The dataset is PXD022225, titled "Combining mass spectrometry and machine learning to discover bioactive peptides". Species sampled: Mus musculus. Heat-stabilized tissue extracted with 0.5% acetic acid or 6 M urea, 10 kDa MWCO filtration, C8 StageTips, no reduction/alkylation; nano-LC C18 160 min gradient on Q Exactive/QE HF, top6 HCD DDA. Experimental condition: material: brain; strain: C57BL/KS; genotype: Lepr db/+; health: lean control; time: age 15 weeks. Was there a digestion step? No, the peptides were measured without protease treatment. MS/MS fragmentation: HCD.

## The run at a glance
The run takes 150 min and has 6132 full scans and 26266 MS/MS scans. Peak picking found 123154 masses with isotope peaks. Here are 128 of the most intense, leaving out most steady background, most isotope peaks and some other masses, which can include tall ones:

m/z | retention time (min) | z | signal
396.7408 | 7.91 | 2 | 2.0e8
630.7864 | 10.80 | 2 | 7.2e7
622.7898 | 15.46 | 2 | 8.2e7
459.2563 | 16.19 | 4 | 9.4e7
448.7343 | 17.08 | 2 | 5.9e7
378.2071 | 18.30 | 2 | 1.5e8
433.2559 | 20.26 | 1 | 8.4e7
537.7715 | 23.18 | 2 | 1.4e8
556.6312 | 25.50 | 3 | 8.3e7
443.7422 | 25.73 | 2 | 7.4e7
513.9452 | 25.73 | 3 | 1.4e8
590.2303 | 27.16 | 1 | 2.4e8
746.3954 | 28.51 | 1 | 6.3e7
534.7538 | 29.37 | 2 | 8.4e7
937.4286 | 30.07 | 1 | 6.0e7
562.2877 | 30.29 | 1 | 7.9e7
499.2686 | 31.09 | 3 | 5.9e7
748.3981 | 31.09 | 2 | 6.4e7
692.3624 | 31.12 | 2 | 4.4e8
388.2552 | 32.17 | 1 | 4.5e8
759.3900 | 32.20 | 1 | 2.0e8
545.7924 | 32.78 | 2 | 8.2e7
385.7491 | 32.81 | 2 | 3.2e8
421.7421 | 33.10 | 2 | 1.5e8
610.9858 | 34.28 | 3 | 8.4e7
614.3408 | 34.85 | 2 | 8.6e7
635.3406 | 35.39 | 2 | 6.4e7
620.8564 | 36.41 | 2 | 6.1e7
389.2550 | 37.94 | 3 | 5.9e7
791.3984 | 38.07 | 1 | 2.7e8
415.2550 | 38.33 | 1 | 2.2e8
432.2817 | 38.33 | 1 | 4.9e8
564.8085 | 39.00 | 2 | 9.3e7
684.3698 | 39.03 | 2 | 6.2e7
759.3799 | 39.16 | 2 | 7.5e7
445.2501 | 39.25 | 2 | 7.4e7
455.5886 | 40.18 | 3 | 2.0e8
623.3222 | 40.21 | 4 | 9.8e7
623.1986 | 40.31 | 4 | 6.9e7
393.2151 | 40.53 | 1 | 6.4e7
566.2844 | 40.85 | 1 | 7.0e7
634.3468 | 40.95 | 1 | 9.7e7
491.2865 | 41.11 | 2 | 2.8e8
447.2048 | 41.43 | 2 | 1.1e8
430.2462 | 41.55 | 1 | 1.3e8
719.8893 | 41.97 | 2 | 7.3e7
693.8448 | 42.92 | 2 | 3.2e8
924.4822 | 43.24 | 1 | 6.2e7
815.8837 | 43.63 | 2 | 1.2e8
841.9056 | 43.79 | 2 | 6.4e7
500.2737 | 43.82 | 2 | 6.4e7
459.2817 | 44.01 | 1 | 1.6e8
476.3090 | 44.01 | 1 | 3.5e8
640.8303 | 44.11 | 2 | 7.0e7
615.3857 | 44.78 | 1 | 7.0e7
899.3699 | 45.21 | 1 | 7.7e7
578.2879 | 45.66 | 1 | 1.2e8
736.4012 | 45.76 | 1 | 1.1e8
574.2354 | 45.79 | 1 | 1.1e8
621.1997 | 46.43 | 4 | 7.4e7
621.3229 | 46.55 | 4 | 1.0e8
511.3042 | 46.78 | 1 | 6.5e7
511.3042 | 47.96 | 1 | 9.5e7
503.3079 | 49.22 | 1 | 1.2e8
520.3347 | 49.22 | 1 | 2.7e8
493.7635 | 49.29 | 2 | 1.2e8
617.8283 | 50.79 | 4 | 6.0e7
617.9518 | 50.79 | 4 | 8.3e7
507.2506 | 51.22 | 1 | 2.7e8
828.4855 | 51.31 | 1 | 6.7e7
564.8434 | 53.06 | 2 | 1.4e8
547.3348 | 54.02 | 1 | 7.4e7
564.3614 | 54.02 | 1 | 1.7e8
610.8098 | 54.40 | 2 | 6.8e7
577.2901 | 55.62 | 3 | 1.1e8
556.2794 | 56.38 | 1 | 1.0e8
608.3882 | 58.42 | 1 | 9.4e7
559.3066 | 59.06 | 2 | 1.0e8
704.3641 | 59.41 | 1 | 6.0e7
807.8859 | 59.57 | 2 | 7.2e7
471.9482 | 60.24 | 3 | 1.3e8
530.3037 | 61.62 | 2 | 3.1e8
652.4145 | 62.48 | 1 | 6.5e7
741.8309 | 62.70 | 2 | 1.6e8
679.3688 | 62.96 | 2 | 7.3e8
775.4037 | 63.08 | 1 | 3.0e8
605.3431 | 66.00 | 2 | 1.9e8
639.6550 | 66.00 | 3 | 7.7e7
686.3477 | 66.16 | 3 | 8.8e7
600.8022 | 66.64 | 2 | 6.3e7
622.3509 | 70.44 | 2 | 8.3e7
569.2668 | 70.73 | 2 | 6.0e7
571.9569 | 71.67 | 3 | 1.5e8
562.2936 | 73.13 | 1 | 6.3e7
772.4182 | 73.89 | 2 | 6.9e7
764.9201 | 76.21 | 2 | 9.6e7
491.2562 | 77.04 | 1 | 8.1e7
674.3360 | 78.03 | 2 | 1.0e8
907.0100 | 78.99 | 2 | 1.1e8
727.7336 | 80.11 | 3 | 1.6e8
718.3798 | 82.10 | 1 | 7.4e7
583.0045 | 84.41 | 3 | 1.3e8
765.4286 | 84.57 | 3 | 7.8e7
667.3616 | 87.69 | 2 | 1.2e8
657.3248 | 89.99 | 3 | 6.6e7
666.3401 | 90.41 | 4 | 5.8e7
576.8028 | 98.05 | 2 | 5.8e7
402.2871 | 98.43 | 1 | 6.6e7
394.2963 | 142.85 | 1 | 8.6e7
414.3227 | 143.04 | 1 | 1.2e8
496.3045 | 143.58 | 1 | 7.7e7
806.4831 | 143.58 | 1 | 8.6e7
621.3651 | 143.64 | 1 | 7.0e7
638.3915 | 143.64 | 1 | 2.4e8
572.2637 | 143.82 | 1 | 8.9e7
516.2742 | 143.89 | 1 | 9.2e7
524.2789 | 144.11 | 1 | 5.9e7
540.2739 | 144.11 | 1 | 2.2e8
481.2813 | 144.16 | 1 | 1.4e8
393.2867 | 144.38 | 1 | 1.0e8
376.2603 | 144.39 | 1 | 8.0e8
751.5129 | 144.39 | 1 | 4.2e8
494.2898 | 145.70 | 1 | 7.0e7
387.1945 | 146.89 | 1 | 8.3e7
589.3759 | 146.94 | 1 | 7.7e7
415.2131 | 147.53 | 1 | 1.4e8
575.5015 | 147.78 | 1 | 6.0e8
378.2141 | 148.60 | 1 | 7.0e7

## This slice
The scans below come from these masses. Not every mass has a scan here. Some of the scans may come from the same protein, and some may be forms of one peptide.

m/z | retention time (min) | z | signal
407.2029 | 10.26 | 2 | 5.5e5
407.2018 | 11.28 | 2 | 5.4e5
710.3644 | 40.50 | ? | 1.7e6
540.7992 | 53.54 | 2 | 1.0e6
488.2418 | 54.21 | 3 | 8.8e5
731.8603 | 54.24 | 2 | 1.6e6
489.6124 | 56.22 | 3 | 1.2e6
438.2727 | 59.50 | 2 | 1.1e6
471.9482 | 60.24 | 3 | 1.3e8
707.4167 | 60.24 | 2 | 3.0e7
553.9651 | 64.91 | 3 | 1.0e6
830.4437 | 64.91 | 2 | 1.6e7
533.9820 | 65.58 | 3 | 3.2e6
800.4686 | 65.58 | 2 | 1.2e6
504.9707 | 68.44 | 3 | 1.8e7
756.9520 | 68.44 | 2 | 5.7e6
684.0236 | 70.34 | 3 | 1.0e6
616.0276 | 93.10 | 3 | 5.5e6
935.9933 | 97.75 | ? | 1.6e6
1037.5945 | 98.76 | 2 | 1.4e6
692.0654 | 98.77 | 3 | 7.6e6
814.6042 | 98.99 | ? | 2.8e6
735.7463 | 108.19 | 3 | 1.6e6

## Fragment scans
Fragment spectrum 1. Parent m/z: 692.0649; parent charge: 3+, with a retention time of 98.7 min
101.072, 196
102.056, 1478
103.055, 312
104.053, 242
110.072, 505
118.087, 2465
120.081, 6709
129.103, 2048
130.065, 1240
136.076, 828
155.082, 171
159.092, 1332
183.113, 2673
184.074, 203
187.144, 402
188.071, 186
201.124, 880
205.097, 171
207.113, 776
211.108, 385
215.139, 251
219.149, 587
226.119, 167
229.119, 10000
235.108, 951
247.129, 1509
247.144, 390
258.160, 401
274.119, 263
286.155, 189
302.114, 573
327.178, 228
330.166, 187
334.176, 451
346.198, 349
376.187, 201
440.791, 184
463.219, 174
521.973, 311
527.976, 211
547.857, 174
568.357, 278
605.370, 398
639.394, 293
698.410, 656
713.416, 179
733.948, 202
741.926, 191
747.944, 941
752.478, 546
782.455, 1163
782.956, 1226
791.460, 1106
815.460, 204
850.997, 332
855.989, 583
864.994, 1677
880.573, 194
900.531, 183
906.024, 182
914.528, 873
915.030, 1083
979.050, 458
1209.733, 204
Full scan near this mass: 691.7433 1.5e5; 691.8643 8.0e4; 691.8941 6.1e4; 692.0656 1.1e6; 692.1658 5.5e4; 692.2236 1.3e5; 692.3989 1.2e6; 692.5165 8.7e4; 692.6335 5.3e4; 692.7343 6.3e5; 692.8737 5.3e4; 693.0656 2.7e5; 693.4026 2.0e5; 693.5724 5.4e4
Putative IDs:
  (+42.01)-AGRKLALKTIDWVSFVEV: 99%
Protein: ATP synthase peripheral stalk subunit d, mitochondrial (Atp5pd, Q9DCX2)
Labelled peaks:
118.087,y1
247.129,y2
346.198,y3
327.178,b3
568.357,b5
639.394,b6
752.478,b7
880.573,b8
440.791,b8^2
547.857,b10^2
1209.733,b11
605.370,b11^2
698.410,b12^2
747.944,b13^2
791.460,b14^2
864.994,b15^2
914.528,b16^2
979.050,b17^2
229.119,y2-18
782.455,b14-18^2
855.989,b15-18^2
906.024,b16-17^2
187.144,int TI-28
207.113,int SF-28
215.139,int TI
219.149,int FV-28
235.108,int SF
247.144,int FV
258.160,int WV-28
274.119,int DW-28
286.155,int WV
302.114,int DW
330.166,int TID
334.176,int VSF
376.187,int FVE
463.219,int SFVE
102.056,immonium E
120.081,immonium F
159.092,immonium W
782.956,b14-18^2 iso1
915.030,b16^2 iso1

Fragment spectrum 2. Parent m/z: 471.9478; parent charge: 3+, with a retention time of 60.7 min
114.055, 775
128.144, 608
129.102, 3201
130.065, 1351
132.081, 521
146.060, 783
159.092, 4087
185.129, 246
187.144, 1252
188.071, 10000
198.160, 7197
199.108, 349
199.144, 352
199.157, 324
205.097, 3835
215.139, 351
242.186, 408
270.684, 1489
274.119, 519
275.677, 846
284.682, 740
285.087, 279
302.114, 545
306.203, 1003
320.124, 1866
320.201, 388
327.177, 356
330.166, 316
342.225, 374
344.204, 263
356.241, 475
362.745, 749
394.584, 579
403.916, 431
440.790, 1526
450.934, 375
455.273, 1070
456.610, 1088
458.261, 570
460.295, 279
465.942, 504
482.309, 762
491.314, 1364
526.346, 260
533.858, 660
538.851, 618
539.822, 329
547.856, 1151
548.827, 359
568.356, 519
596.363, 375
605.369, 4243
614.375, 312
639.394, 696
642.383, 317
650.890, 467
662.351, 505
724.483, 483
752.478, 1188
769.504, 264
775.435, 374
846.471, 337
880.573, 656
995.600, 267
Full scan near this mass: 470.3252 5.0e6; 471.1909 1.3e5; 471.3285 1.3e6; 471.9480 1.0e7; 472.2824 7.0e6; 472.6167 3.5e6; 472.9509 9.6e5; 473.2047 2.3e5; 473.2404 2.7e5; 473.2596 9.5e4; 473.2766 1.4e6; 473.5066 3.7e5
Relative to scan 1, the neutral mass is about 660.35 Da lighter. Shared peaks include that scan's b3, b5, b6, b7, b8, b8^2, b10^2 and b11^2.
Putative IDs:
  (+42.01)-AGRKLALKTIDW: 99%
Protein: ATP synthase peripheral stalk subunit d, mitochondrial (Atp5pd, Q9DCX2)
Labelled peaks:
205.097,y1
320.124,y2
662.351,y5
775.435,y6
846.471,y7
650.890,y11^2
114.055,b1
327.177,b3
455.273,b4
568.356,b5
284.682,b5^2
639.394,b6
320.201,b6^2
752.478,b7
880.573,b8
440.790,b8^2
491.314,b9^2
547.856,b10^2
605.369,b11^2
302.114,y2-18
642.383,y11-17^2
275.677,b5-18^2
482.309,b9-18^2
538.851,b10-18^2
596.363,b11-18^2
724.483,a7
465.942,p-18^3
185.129,int LA
187.144,int TI-28
215.139,int TI
242.186,int KL
330.166,int TID
342.225,int GRK
458.261,int KTID
159.092,immonium W

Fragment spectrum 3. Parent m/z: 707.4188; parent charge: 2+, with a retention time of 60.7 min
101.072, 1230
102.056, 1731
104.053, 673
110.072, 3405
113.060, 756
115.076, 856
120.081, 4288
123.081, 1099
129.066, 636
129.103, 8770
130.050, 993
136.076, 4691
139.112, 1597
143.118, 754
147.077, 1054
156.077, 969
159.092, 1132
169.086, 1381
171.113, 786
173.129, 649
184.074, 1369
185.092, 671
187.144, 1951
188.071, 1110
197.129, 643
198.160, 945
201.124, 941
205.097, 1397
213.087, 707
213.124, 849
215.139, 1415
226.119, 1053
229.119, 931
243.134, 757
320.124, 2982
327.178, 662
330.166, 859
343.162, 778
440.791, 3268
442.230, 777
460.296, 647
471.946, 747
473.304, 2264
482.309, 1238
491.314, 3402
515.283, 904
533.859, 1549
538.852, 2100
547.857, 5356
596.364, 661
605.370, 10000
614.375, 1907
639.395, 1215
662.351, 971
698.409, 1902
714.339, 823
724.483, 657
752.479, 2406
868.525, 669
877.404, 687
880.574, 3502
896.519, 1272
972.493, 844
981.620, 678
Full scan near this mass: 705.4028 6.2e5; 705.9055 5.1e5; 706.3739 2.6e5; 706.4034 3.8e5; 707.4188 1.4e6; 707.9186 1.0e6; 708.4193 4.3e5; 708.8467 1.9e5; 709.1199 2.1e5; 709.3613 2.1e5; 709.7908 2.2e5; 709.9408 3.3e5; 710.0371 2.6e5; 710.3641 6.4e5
Same neutral mass as scan 2, in a different charge state and at about the same time. Recurring here: that scan's b8, b8^2, b9^2, b10^2, b11^2, y1, y2 and y5.
Putative IDs:
  (+42.01)-AGRKLALKTIDW: 99%
Protein: ATP synthase peripheral stalk subunit d, mitochondrial (Atp5pd, Q9DCX2)
Labelled peaks:
205.097,y1
320.124,y2
662.351,y5
327.178,b3
639.395,b6
752.479,b7
880.574,b8
440.791,b8^2
981.620,b9
491.314,b9^2
547.857,b10^2
605.370,b11^2
482.309,b9-18^2
538.852,b10-18^2
596.364,b11-18^2
724.483,a7
698.409,p-18^2
330.166,int TID
159.092,immonium W

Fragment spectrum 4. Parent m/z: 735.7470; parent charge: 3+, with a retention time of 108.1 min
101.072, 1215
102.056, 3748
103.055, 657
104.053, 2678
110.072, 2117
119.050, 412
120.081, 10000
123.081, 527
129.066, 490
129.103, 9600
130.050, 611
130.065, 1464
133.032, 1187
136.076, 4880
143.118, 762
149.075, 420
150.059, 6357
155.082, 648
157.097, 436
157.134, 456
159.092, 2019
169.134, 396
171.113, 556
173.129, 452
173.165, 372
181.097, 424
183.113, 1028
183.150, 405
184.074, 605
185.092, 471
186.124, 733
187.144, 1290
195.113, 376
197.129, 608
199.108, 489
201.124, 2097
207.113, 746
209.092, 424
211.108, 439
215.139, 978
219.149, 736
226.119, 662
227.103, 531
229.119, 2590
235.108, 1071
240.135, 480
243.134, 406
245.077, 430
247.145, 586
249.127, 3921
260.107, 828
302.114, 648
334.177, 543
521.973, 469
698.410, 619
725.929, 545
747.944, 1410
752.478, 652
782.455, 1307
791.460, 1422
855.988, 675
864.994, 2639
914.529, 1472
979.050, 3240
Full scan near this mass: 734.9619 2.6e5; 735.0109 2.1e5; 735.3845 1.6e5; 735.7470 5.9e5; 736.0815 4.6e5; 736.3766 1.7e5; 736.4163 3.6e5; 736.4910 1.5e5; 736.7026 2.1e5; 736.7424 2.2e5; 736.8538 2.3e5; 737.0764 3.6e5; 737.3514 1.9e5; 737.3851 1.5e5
Compared with scan 1, this peptide measures about 131.05 Da heavier. Recurring here: that scan's b7, b12^2, b13^2, b14^2, b15^2, b16^2 and b17^2. Moved by the same mass: that scan's y1 to 249.127 (y2 here).
Putative IDs:
  (+42.01)-AGRKLALKTIDWVSFVEVM: 90%
Protein: ATP synthase peripheral stalk subunit d, mitochondrial (Atp5pd, Q9DCX2)
Labelled peaks:
150.059,y1
249.127,y2
752.478,b7
698.410,b12^2
747.944,b13^2
791.460,b14^2
864.994,b15^2
914.529,b16^2
979.050,b17^2
782.455,b14-18^2
855.988,b15-18^2
187.144,int TI-28
197.129,int TI-18
201.124,int ID-28
207.113,int SF-28
215.139,int TI
219.149,int FV-28
229.119,int ID
235.108,int SF
247.145,int FV
302.114,int DW
334.177,int VSF
102.056,immonium E
104.053,immonium M
120.081,immonium F
159.092,immonium W

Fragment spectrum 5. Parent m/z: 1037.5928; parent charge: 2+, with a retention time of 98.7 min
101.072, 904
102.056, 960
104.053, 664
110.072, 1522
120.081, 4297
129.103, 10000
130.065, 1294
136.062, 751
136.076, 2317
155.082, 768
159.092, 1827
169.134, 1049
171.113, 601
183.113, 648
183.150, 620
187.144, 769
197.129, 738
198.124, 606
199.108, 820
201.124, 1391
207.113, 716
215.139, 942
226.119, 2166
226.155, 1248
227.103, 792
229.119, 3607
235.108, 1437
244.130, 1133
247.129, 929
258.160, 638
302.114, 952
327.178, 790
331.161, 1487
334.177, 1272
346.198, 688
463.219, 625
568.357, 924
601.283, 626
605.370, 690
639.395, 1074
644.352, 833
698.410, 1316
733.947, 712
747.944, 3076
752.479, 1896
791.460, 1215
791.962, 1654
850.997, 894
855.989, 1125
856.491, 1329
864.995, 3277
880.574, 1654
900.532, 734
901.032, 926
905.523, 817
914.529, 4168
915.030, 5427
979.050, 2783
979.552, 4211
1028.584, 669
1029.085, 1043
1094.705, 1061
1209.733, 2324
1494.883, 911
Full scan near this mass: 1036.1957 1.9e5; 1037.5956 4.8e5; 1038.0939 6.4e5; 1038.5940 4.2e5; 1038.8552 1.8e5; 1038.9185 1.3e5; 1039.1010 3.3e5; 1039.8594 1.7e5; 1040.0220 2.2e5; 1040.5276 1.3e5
The same neutral mass as scan 1, at another charge and at about the same time. Shared peaks include that scan's b12^2, b13^2, b14^2, b15^2, b16^2, b17^2, y2 and y3.
Putative IDs:
  (+42.01)-AGRKLALKTIDWVSFVEV: 99%
Protein: ATP synthase peripheral stalk subunit d, mitochondrial (Atp5pd, Q9DCX2)
Labelled peaks:
247.129,y2
346.198,y3
327.178,b3
568.357,b5
639.395,b6
752.479,b7
880.574,b8
1094.705,b10
1209.733,b11
605.370,b11^2
698.410,b12^2
1494.883,b13
747.944,b13^2
791.460,b14^2
864.995,b15^2
914.529,b16^2
979.050,b17^2
229.119,y2-18
855.989,b15-18^2
905.523,b16-18^2
1028.584,p-18^2
1029.085,p-17^2
187.144,int TI-28
197.129,int TI-18
207.113,int SF-28
215.139,int TI
235.108,int SF
302.114,int DW
334.177,int VSF
463.219,int SFVE
102.056,immonium E
120.081,immonium F
159.092,immonium W
791.962,b14^2 iso1
856.491,b15-18^2 iso1
915.030,b16^2 iso1
979.552,b17^2 iso1

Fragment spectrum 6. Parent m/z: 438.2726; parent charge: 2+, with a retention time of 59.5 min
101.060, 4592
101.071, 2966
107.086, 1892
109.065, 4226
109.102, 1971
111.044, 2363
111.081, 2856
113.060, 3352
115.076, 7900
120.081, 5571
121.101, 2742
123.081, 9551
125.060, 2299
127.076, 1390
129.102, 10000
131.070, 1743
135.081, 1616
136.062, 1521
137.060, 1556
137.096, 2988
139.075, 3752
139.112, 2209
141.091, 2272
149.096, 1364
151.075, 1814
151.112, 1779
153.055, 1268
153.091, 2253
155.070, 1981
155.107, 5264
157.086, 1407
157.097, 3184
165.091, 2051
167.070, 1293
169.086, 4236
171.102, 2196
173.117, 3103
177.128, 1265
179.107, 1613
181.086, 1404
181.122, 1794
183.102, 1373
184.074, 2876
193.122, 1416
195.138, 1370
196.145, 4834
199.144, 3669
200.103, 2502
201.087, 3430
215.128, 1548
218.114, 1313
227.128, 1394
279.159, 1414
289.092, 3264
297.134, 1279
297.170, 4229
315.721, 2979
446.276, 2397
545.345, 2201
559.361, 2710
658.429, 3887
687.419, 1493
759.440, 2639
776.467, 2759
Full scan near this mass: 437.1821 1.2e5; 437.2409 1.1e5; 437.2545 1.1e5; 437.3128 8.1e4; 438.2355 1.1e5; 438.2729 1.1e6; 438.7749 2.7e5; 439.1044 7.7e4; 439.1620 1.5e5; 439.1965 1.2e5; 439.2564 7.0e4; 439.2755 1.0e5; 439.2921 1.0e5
Putative IDs:
  VGLKFLQA: 95%
Protein: Nucleoside diphosphate kinase (Nme1nme2, E9PZF0)
Labelled peaks:
218.114,y2
776.467,y7
157.097,b2
545.345,b5
658.429,b6
200.103,y2-18
201.087,y2-17
759.440,y7-17
129.102,a2
101.071,immonium Q
120.081,immonium F

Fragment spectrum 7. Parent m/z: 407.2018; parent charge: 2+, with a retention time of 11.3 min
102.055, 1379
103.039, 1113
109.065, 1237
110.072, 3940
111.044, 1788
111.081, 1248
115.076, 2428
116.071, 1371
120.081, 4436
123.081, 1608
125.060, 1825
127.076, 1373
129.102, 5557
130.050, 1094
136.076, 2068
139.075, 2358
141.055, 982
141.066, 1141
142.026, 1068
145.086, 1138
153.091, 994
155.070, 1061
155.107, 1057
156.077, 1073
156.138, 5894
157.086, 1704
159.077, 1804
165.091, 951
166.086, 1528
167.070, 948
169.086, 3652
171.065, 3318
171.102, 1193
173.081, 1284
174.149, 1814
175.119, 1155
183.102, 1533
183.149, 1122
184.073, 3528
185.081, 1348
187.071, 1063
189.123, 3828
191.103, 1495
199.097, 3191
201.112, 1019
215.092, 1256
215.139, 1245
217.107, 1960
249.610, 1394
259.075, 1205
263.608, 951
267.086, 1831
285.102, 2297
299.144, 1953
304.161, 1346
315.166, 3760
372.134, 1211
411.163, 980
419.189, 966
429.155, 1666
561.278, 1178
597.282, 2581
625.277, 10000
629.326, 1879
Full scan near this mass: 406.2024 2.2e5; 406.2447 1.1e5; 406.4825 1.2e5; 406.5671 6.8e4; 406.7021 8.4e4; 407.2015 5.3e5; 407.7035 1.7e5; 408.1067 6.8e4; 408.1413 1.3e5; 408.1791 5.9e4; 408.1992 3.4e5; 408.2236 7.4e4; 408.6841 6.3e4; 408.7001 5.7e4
Putative IDs:
  M(+15.99)HSGPVVA: 99%
Protein: Nucleoside diphosphate kinase (Nme1nme2, E9PZF0)
Labelled peaks:
189.123,y2
285.102,b2
372.134,b3
429.155,b4
263.608,b5^2
625.277,b6
561.278,b6-64
597.282,a6
110.072,immonium H

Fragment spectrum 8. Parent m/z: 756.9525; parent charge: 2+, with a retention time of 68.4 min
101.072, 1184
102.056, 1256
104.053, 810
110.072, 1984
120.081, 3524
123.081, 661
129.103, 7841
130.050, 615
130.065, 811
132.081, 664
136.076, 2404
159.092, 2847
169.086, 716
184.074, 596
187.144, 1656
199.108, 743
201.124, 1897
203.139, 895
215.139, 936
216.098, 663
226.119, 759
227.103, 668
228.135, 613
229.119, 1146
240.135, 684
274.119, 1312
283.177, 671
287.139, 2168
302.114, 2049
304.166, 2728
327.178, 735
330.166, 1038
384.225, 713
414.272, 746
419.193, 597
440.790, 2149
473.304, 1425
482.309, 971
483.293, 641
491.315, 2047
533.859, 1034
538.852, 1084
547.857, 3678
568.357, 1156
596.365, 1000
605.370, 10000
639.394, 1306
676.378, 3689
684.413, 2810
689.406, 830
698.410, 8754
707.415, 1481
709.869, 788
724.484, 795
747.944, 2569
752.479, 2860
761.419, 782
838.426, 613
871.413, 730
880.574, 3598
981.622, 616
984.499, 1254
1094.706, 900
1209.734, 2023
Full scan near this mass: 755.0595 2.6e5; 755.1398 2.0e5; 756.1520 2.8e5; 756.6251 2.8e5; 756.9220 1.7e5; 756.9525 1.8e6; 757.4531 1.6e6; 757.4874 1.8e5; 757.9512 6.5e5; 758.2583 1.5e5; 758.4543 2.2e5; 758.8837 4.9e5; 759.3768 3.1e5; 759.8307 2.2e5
Against scan 3, this peptide measures about 99.07 Da heavier. Shared peaks include that scan's b6, b7, b8, b8^2, b9, b9^2, b10^2 and b11^2. Shifted by that mass: scan 3's y1 to 304.166 (y2 here), y2 to 419.193 (y3 here), y5 to 761.419 (y6 here).
Putative IDs:
  (+42.01)-AGRKLALKTIDWV: 99%
Protein: ATP synthase peripheral stalk subunit d, mitochondrial (Atp5pd, Q9DCX2)
Labelled peaks:
304.166,y2
419.193,y3
761.419,y6
327.178,b3
568.357,b5
639.394,b6
752.479,b7
880.574,b8
440.790,b8^2
981.622,b9
491.315,b9^2
1094.706,b10
547.857,b10^2
1209.734,b11
605.370,b11^2
698.410,b12^2
482.309,b9-18^2
538.852,b10-18^2
596.365,b11-18^2
689.406,b12-18^2
724.484,a7
747.944,p-18^2
187.144,int TI-28
201.124,int ID-28
215.139,int TI
229.119,int ID
274.119,int DW-28
302.114,int DW
330.166,int TID
414.272,int ALKT
159.092,immonium W

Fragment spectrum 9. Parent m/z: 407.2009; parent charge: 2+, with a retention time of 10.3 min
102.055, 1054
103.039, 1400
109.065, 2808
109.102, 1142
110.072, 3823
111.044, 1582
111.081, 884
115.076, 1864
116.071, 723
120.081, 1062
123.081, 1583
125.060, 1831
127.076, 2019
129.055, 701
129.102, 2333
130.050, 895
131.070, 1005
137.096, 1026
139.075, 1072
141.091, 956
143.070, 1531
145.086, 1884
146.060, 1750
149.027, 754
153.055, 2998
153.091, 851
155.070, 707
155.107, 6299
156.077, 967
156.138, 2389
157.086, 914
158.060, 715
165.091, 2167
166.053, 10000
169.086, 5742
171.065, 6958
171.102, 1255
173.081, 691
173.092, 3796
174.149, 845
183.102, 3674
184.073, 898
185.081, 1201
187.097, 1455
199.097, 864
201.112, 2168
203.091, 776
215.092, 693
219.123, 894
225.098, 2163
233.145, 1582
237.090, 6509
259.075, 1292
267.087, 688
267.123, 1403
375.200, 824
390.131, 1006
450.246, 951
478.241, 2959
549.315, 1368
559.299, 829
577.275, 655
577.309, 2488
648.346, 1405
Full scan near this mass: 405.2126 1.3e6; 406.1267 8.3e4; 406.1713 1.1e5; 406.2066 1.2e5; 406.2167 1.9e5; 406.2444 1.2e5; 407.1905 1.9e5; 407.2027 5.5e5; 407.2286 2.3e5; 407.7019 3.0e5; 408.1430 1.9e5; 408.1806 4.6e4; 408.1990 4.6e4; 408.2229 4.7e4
Putative IDs:
  HSGPVVAM(+15.99): 98%
Protein: Nucleoside diphosphate kinase (Nme1nme2, E9PZF0)
Labelled peaks:
166.053,y1
237.090,y2
225.098,b2
478.241,b5
577.309,b6
648.346,b7
102.055,y1-64
173.092,y2-64
559.299,b6-18
450.246,a5
549.315,a6
375.200,p-64^2
110.072,immonium H

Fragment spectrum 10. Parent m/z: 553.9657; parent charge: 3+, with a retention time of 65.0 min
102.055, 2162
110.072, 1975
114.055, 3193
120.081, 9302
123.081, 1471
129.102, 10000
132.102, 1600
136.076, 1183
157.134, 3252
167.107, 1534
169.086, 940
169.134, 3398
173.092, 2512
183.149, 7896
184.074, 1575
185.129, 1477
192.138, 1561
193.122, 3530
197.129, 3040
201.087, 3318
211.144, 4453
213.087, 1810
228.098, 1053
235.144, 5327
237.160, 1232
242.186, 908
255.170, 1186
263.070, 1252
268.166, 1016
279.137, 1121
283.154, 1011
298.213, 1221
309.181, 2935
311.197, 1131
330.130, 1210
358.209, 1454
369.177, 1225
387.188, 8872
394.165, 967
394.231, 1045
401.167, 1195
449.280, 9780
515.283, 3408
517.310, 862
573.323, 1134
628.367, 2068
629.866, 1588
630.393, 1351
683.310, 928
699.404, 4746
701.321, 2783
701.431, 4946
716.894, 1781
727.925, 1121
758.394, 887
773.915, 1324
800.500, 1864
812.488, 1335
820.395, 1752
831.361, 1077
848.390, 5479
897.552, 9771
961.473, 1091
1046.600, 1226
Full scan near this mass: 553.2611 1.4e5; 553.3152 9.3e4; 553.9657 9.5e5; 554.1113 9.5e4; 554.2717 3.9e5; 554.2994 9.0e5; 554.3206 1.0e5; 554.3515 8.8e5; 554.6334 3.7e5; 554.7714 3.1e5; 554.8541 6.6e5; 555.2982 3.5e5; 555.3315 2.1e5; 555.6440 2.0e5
Putative IDs:
  (+42.01)-ANSERTFIAIKPDGV: 99%
Protein: Nucleoside diphosphate kinase (Nme1nme2, E9PZF0)
Labelled peaks:
387.188,y4
515.283,y5
628.367,y6
699.404,y7
812.488,y8
716.894,y13^2
773.915,y14^2
114.055,b1
228.098,b2
701.321,b6
848.390,b7
961.473,b8
369.177,y4-18
683.310,b6-18
831.361,b7-17
820.395,a7
298.213,int IAI
102.055,immonium E
120.081,immonium F

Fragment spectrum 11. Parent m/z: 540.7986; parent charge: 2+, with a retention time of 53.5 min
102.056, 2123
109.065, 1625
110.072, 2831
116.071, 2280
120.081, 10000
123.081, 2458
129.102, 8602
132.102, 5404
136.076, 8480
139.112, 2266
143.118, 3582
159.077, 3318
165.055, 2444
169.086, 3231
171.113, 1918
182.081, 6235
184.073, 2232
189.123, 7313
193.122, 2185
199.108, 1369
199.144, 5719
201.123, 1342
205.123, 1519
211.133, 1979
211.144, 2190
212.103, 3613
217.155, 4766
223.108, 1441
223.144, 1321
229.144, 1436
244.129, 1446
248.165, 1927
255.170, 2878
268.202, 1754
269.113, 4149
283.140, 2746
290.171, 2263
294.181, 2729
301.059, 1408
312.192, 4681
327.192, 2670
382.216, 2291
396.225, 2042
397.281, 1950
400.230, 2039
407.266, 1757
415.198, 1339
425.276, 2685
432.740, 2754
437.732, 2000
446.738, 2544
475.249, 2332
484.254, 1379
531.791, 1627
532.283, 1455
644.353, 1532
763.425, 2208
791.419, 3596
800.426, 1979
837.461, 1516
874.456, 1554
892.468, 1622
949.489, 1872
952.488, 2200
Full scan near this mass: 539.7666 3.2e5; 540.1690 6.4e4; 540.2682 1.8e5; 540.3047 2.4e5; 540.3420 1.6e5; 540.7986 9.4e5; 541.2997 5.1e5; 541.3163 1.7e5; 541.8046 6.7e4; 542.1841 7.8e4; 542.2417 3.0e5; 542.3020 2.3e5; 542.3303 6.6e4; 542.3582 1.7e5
Putative IDs:
  KDRPFFTGL: 99%
Protein: Nucleoside diphosphate kinase (Nme1nme2, E9PZF0)
Labelled peaks:
132.102,y1
189.123,y2
290.171,y3
837.461,y7
952.488,y8
244.129,b2
400.230,b3
644.353,b5
791.419,b6
892.468,b7
446.738,b7^2
949.489,b8
475.249,b8^2
171.113,y2-18
382.216,b3-18
874.456,b7-18
437.732,b7-18^2
763.425,a6
531.791,p-18^2
532.283,p-17^2
120.081,immonium F

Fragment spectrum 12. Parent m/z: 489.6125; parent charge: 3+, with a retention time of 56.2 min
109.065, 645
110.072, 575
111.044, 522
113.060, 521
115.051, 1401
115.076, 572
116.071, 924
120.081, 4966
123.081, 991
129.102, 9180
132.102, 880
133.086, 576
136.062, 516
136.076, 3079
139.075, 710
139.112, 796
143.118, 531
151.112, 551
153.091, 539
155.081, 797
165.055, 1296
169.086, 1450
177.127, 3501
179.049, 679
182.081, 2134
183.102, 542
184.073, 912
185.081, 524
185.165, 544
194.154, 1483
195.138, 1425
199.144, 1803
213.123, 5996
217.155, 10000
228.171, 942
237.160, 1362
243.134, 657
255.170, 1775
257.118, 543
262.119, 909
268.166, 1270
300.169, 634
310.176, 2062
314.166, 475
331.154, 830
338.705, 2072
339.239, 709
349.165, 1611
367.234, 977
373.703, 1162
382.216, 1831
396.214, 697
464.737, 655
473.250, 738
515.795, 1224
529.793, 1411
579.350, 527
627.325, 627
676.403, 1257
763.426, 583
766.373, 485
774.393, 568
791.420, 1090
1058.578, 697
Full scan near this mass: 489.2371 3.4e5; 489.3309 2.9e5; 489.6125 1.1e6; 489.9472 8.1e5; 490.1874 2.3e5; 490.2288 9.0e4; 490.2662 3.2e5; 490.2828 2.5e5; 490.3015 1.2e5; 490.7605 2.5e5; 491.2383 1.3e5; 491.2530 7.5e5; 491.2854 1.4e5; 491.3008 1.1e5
Putative IDs:
  KDRPFFPGLVKY: 99%
Protein: Nucleoside diphosphate kinase (Nme1nme2, E9PZF0)
Labelled peaks:
182.081,y1
310.176,y2
579.350,y5
676.403,y6
338.705,y6^2
791.420,b6
396.214,b6^2
473.250,b8^2
1058.578,b9
529.793,b9^2
382.216,b3-18
627.325,b5-17
314.166,b5-17^2
774.393,b6-17
464.737,b8-17^2
763.426,a6
268.166,int PGL
367.234,int PGLV
120.081,immonium F
136.076,immonium Y

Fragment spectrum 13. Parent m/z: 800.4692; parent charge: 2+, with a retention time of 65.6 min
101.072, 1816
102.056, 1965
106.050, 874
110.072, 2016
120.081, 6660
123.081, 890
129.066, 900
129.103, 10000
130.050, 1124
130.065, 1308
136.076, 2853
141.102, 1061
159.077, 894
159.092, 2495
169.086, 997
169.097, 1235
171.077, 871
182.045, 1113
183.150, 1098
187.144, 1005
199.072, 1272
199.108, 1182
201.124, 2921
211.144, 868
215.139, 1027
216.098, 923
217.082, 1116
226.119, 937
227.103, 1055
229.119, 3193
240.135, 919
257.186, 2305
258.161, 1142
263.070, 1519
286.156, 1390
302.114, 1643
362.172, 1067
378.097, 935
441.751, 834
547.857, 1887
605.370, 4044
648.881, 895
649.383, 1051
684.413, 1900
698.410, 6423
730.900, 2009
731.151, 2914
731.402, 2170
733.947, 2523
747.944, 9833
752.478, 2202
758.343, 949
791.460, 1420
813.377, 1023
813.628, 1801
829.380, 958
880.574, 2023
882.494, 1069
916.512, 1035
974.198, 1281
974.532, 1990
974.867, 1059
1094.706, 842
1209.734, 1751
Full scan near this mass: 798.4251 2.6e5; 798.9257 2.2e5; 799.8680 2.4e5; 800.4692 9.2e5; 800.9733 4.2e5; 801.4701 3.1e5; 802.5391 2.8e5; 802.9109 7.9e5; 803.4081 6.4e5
Relative to scan 8, this peptide measures about 87.03 Da heavier. The peaks in common include scan 8's b7, b8, b10, b10^2, b11, b11^2 and b12^2.
Putative IDs:
  (+42.01)-AGRKLALKTIDWVS: 98%
Protein: ATP synthase peripheral stalk subunit d, mitochondrial (Atp5pd, Q9DCX2)
Labelled peaks:
106.050,y1
171.077,b2
752.478,b7
880.574,b8
1094.706,b10
547.857,b10^2
1209.734,b11
605.370,b11^2
698.410,b12^2
747.944,b13^2
791.460,p-18^2
159.092,immonium W

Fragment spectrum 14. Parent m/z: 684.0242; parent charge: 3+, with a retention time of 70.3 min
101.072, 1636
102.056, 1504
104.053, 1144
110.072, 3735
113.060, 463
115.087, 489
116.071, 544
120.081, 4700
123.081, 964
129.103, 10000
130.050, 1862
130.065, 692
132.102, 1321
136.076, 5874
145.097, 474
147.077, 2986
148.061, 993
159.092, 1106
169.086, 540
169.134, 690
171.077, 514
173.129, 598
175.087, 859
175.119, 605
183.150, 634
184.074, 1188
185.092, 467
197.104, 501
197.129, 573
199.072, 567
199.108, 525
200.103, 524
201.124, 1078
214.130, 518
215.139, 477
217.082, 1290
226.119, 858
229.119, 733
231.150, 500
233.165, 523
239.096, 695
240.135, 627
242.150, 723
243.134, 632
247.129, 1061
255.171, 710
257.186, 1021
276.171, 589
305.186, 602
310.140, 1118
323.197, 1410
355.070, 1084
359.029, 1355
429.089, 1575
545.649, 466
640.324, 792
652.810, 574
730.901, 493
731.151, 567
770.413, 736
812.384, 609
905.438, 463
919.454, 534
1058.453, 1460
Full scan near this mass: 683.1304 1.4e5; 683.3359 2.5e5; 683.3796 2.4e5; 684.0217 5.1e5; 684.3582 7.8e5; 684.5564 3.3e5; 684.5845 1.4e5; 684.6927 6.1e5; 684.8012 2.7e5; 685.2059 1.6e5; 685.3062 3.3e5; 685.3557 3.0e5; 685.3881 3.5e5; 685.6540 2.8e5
Putative IDs:
  KFLQASEDLLKEHYTDL: 90%
Protein: Nucleoside diphosphate kinase (Nme1nme2, E9PZF0)
Labelled peaks:
132.102,y1
247.129,y2
905.438,y7
276.171,b2
919.454,b8
770.413,b13^2
229.119,y2-18
101.072,immonium Q
102.056,immonium E
110.072,immonium H
120.081,immonium F
136.076,immonium Y

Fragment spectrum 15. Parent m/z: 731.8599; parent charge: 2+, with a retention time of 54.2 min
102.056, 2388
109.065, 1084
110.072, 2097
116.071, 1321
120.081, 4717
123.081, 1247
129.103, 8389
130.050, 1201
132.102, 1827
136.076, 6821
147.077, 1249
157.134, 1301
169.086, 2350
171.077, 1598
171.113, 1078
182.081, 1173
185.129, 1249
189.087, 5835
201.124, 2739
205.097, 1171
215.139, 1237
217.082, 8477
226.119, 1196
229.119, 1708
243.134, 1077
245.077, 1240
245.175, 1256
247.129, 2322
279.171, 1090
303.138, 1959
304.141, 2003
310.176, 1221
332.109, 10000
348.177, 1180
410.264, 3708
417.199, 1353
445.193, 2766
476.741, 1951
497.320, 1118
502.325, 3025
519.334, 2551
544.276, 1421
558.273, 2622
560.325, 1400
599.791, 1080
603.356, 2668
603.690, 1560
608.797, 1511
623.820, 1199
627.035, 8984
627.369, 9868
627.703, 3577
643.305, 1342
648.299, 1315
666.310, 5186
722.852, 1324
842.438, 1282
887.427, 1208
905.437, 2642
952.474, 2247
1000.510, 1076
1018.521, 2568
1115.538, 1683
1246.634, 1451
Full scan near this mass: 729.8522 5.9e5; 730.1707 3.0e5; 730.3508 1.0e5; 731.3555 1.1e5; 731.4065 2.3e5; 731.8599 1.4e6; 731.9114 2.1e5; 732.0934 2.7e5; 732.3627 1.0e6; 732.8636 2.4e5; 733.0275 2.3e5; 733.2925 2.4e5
Relative to scan 14, the neutral mass is about 587.35 Da lighter. Recurring here: scan 14's y1, y2 and y7. Shifted by that mass, divided by the ion's charge: that scan's b8 to 332.109 (b3 here), b13^2 to 476.741 (b8^2 here).
Putative IDs:
  SEDLLKEHYTDL: 99%
Protein: Nucleoside diphosphate kinase (Nme1nme2, E9PZF0)
Labelled peaks:
132.102,y1
247.129,y2
348.177,y3
648.299,y5
905.437,y7
1018.521,y8
1246.634,y10
623.820,y10^2
217.082,b2
332.109,b3
445.193,b4
558.273,b5
952.474,b8
476.741,b8^2
1115.538,b9
608.797,b10^2
666.310,b11^2
229.119,y2-18
887.427,y7-18
1000.510,y8-18
599.791,b10-18^2
189.087,a2
417.199,a4
722.852,p-18^2
245.077,int ED
102.056,immonium E
110.072,immonium H
136.076,immonium Y

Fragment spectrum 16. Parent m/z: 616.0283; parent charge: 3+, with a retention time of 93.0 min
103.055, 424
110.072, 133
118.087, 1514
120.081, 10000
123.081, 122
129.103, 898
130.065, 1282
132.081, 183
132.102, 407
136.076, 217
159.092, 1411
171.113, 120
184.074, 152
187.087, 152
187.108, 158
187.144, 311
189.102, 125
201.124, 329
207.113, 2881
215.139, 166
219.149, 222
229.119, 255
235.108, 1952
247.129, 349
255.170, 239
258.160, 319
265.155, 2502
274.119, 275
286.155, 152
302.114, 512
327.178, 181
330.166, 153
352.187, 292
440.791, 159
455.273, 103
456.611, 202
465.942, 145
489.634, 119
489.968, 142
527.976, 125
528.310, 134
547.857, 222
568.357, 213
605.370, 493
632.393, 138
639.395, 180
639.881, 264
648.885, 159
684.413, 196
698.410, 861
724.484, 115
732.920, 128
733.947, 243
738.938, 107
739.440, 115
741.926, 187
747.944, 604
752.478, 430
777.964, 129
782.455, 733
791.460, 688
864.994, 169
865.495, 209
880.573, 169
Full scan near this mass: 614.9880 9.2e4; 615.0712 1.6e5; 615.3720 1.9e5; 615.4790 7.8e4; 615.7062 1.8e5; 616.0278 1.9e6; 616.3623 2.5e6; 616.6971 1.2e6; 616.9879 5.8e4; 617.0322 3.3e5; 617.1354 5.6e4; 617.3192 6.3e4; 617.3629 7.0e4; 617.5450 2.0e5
Relative to scan 5, the neutral mass is about 228.11 Da lighter. Shared peaks include scan 5's b6, b7, b8, b11^2, b12^2, b13^2, b14^2 and b15^2. Moved by the same mass: scan 5's y3 to 118.087 (y1 here).
Putative IDs:
  (+42.01)-AGRKLALKTIDWVSFV: 99%
Protein: ATP synthase peripheral stalk subunit d, mitochondrial (Atp5pd, Q9DCX2)
Labelled peaks:
118.087,y1
265.155,y2
352.187,y3
327.178,b3
455.273,b4
568.357,b5
639.395,b6
752.478,b7
880.573,b8
440.791,b8^2
547.857,b10^2
605.370,b11^2
698.410,b12^2
747.944,b13^2
791.460,b14^2
864.994,b15^2
738.938,b13-18^2
782.455,b14-18^2
724.484,a7
187.108,int VS
187.144,int TI-28
201.124,int ID-28
207.113,int SF-28
215.139,int TI
229.119,int ID
235.108,int SF
258.160,int WV-28
274.119,int DW-28
286.155,int WV
302.114,int DW
330.166,int TID
120.081,immonium F
159.092,immonium W
739.440,b13-18^2 iso1
865.495,b15^2 iso1

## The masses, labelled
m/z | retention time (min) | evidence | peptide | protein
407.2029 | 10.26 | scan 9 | HSGPVVAM(+15.99) | Nme1nme2
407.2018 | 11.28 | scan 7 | M(+15.99)HSGPVVA | Nme1nme2
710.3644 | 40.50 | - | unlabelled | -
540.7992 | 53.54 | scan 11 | KDRPFFTGL | Nme1nme2
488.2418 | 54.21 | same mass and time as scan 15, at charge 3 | SEDLLKEHYTDL | Nme1nme2
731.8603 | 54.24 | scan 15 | SEDLLKEHYTDL | Nme1nme2
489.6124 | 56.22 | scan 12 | KDRPFFPGLVKY | Nme1nme2
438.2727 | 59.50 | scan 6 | VGLKFLQA | Nme1nme2
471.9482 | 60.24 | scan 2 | (+42.01)-AGRKLALKTIDW | Atp5pd
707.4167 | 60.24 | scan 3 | (+42.01)-AGRKLALKTIDW | Atp5pd
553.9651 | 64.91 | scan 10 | (+42.01)-ANSERTFIAIKPDGV | Nme1nme2
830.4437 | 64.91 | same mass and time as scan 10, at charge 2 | (+42.01)-ANSERTFIAIKPDGV | Nme1nme2
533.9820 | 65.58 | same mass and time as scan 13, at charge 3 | (+42.01)-AGRKLALKTIDWVS | Atp5pd
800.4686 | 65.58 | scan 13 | (+42.01)-AGRKLALKTIDWVS | Atp5pd
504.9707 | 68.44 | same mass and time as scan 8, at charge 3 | (+42.01)-AGRKLALKTIDWV | Atp5pd
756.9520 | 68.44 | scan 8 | (+42.01)-AGRKLALKTIDWV | Atp5pd
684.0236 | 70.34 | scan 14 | KFLQASEDLLKEHYTDL | Nme1nme2
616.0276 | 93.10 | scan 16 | (+42.01)-AGRKLALKTIDWVSFV | Atp5pd
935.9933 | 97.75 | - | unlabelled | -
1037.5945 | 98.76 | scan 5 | (+42.01)-AGRKLALKTIDWVSFVEV | Atp5pd
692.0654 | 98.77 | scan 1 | (+42.01)-AGRKLALKTIDWVSFVEV | Atp5pd
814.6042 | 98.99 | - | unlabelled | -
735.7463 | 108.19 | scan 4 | (+42.01)-AGRKLALKTIDWVSFVEVM | Atp5pd

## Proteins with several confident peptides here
- Scans 1, 2, 3, 4, 5, 8, 13 and 16: 6 peptides of ATP synthase peripheral stalk subunit d, mitochondrial (Atp5pd, Q9DCX2). These scans cover residues 2-20 of its 161 residues.
- Scans 6, 7, 9, 10, 11, 12, 14 and 15: 8 peptides of Nucleoside diphosphate kinase (Nme1nme2, E9PZF0). These scans cover residues 2-16, 36-64, 68-76 and 171-182 of its 267 residues.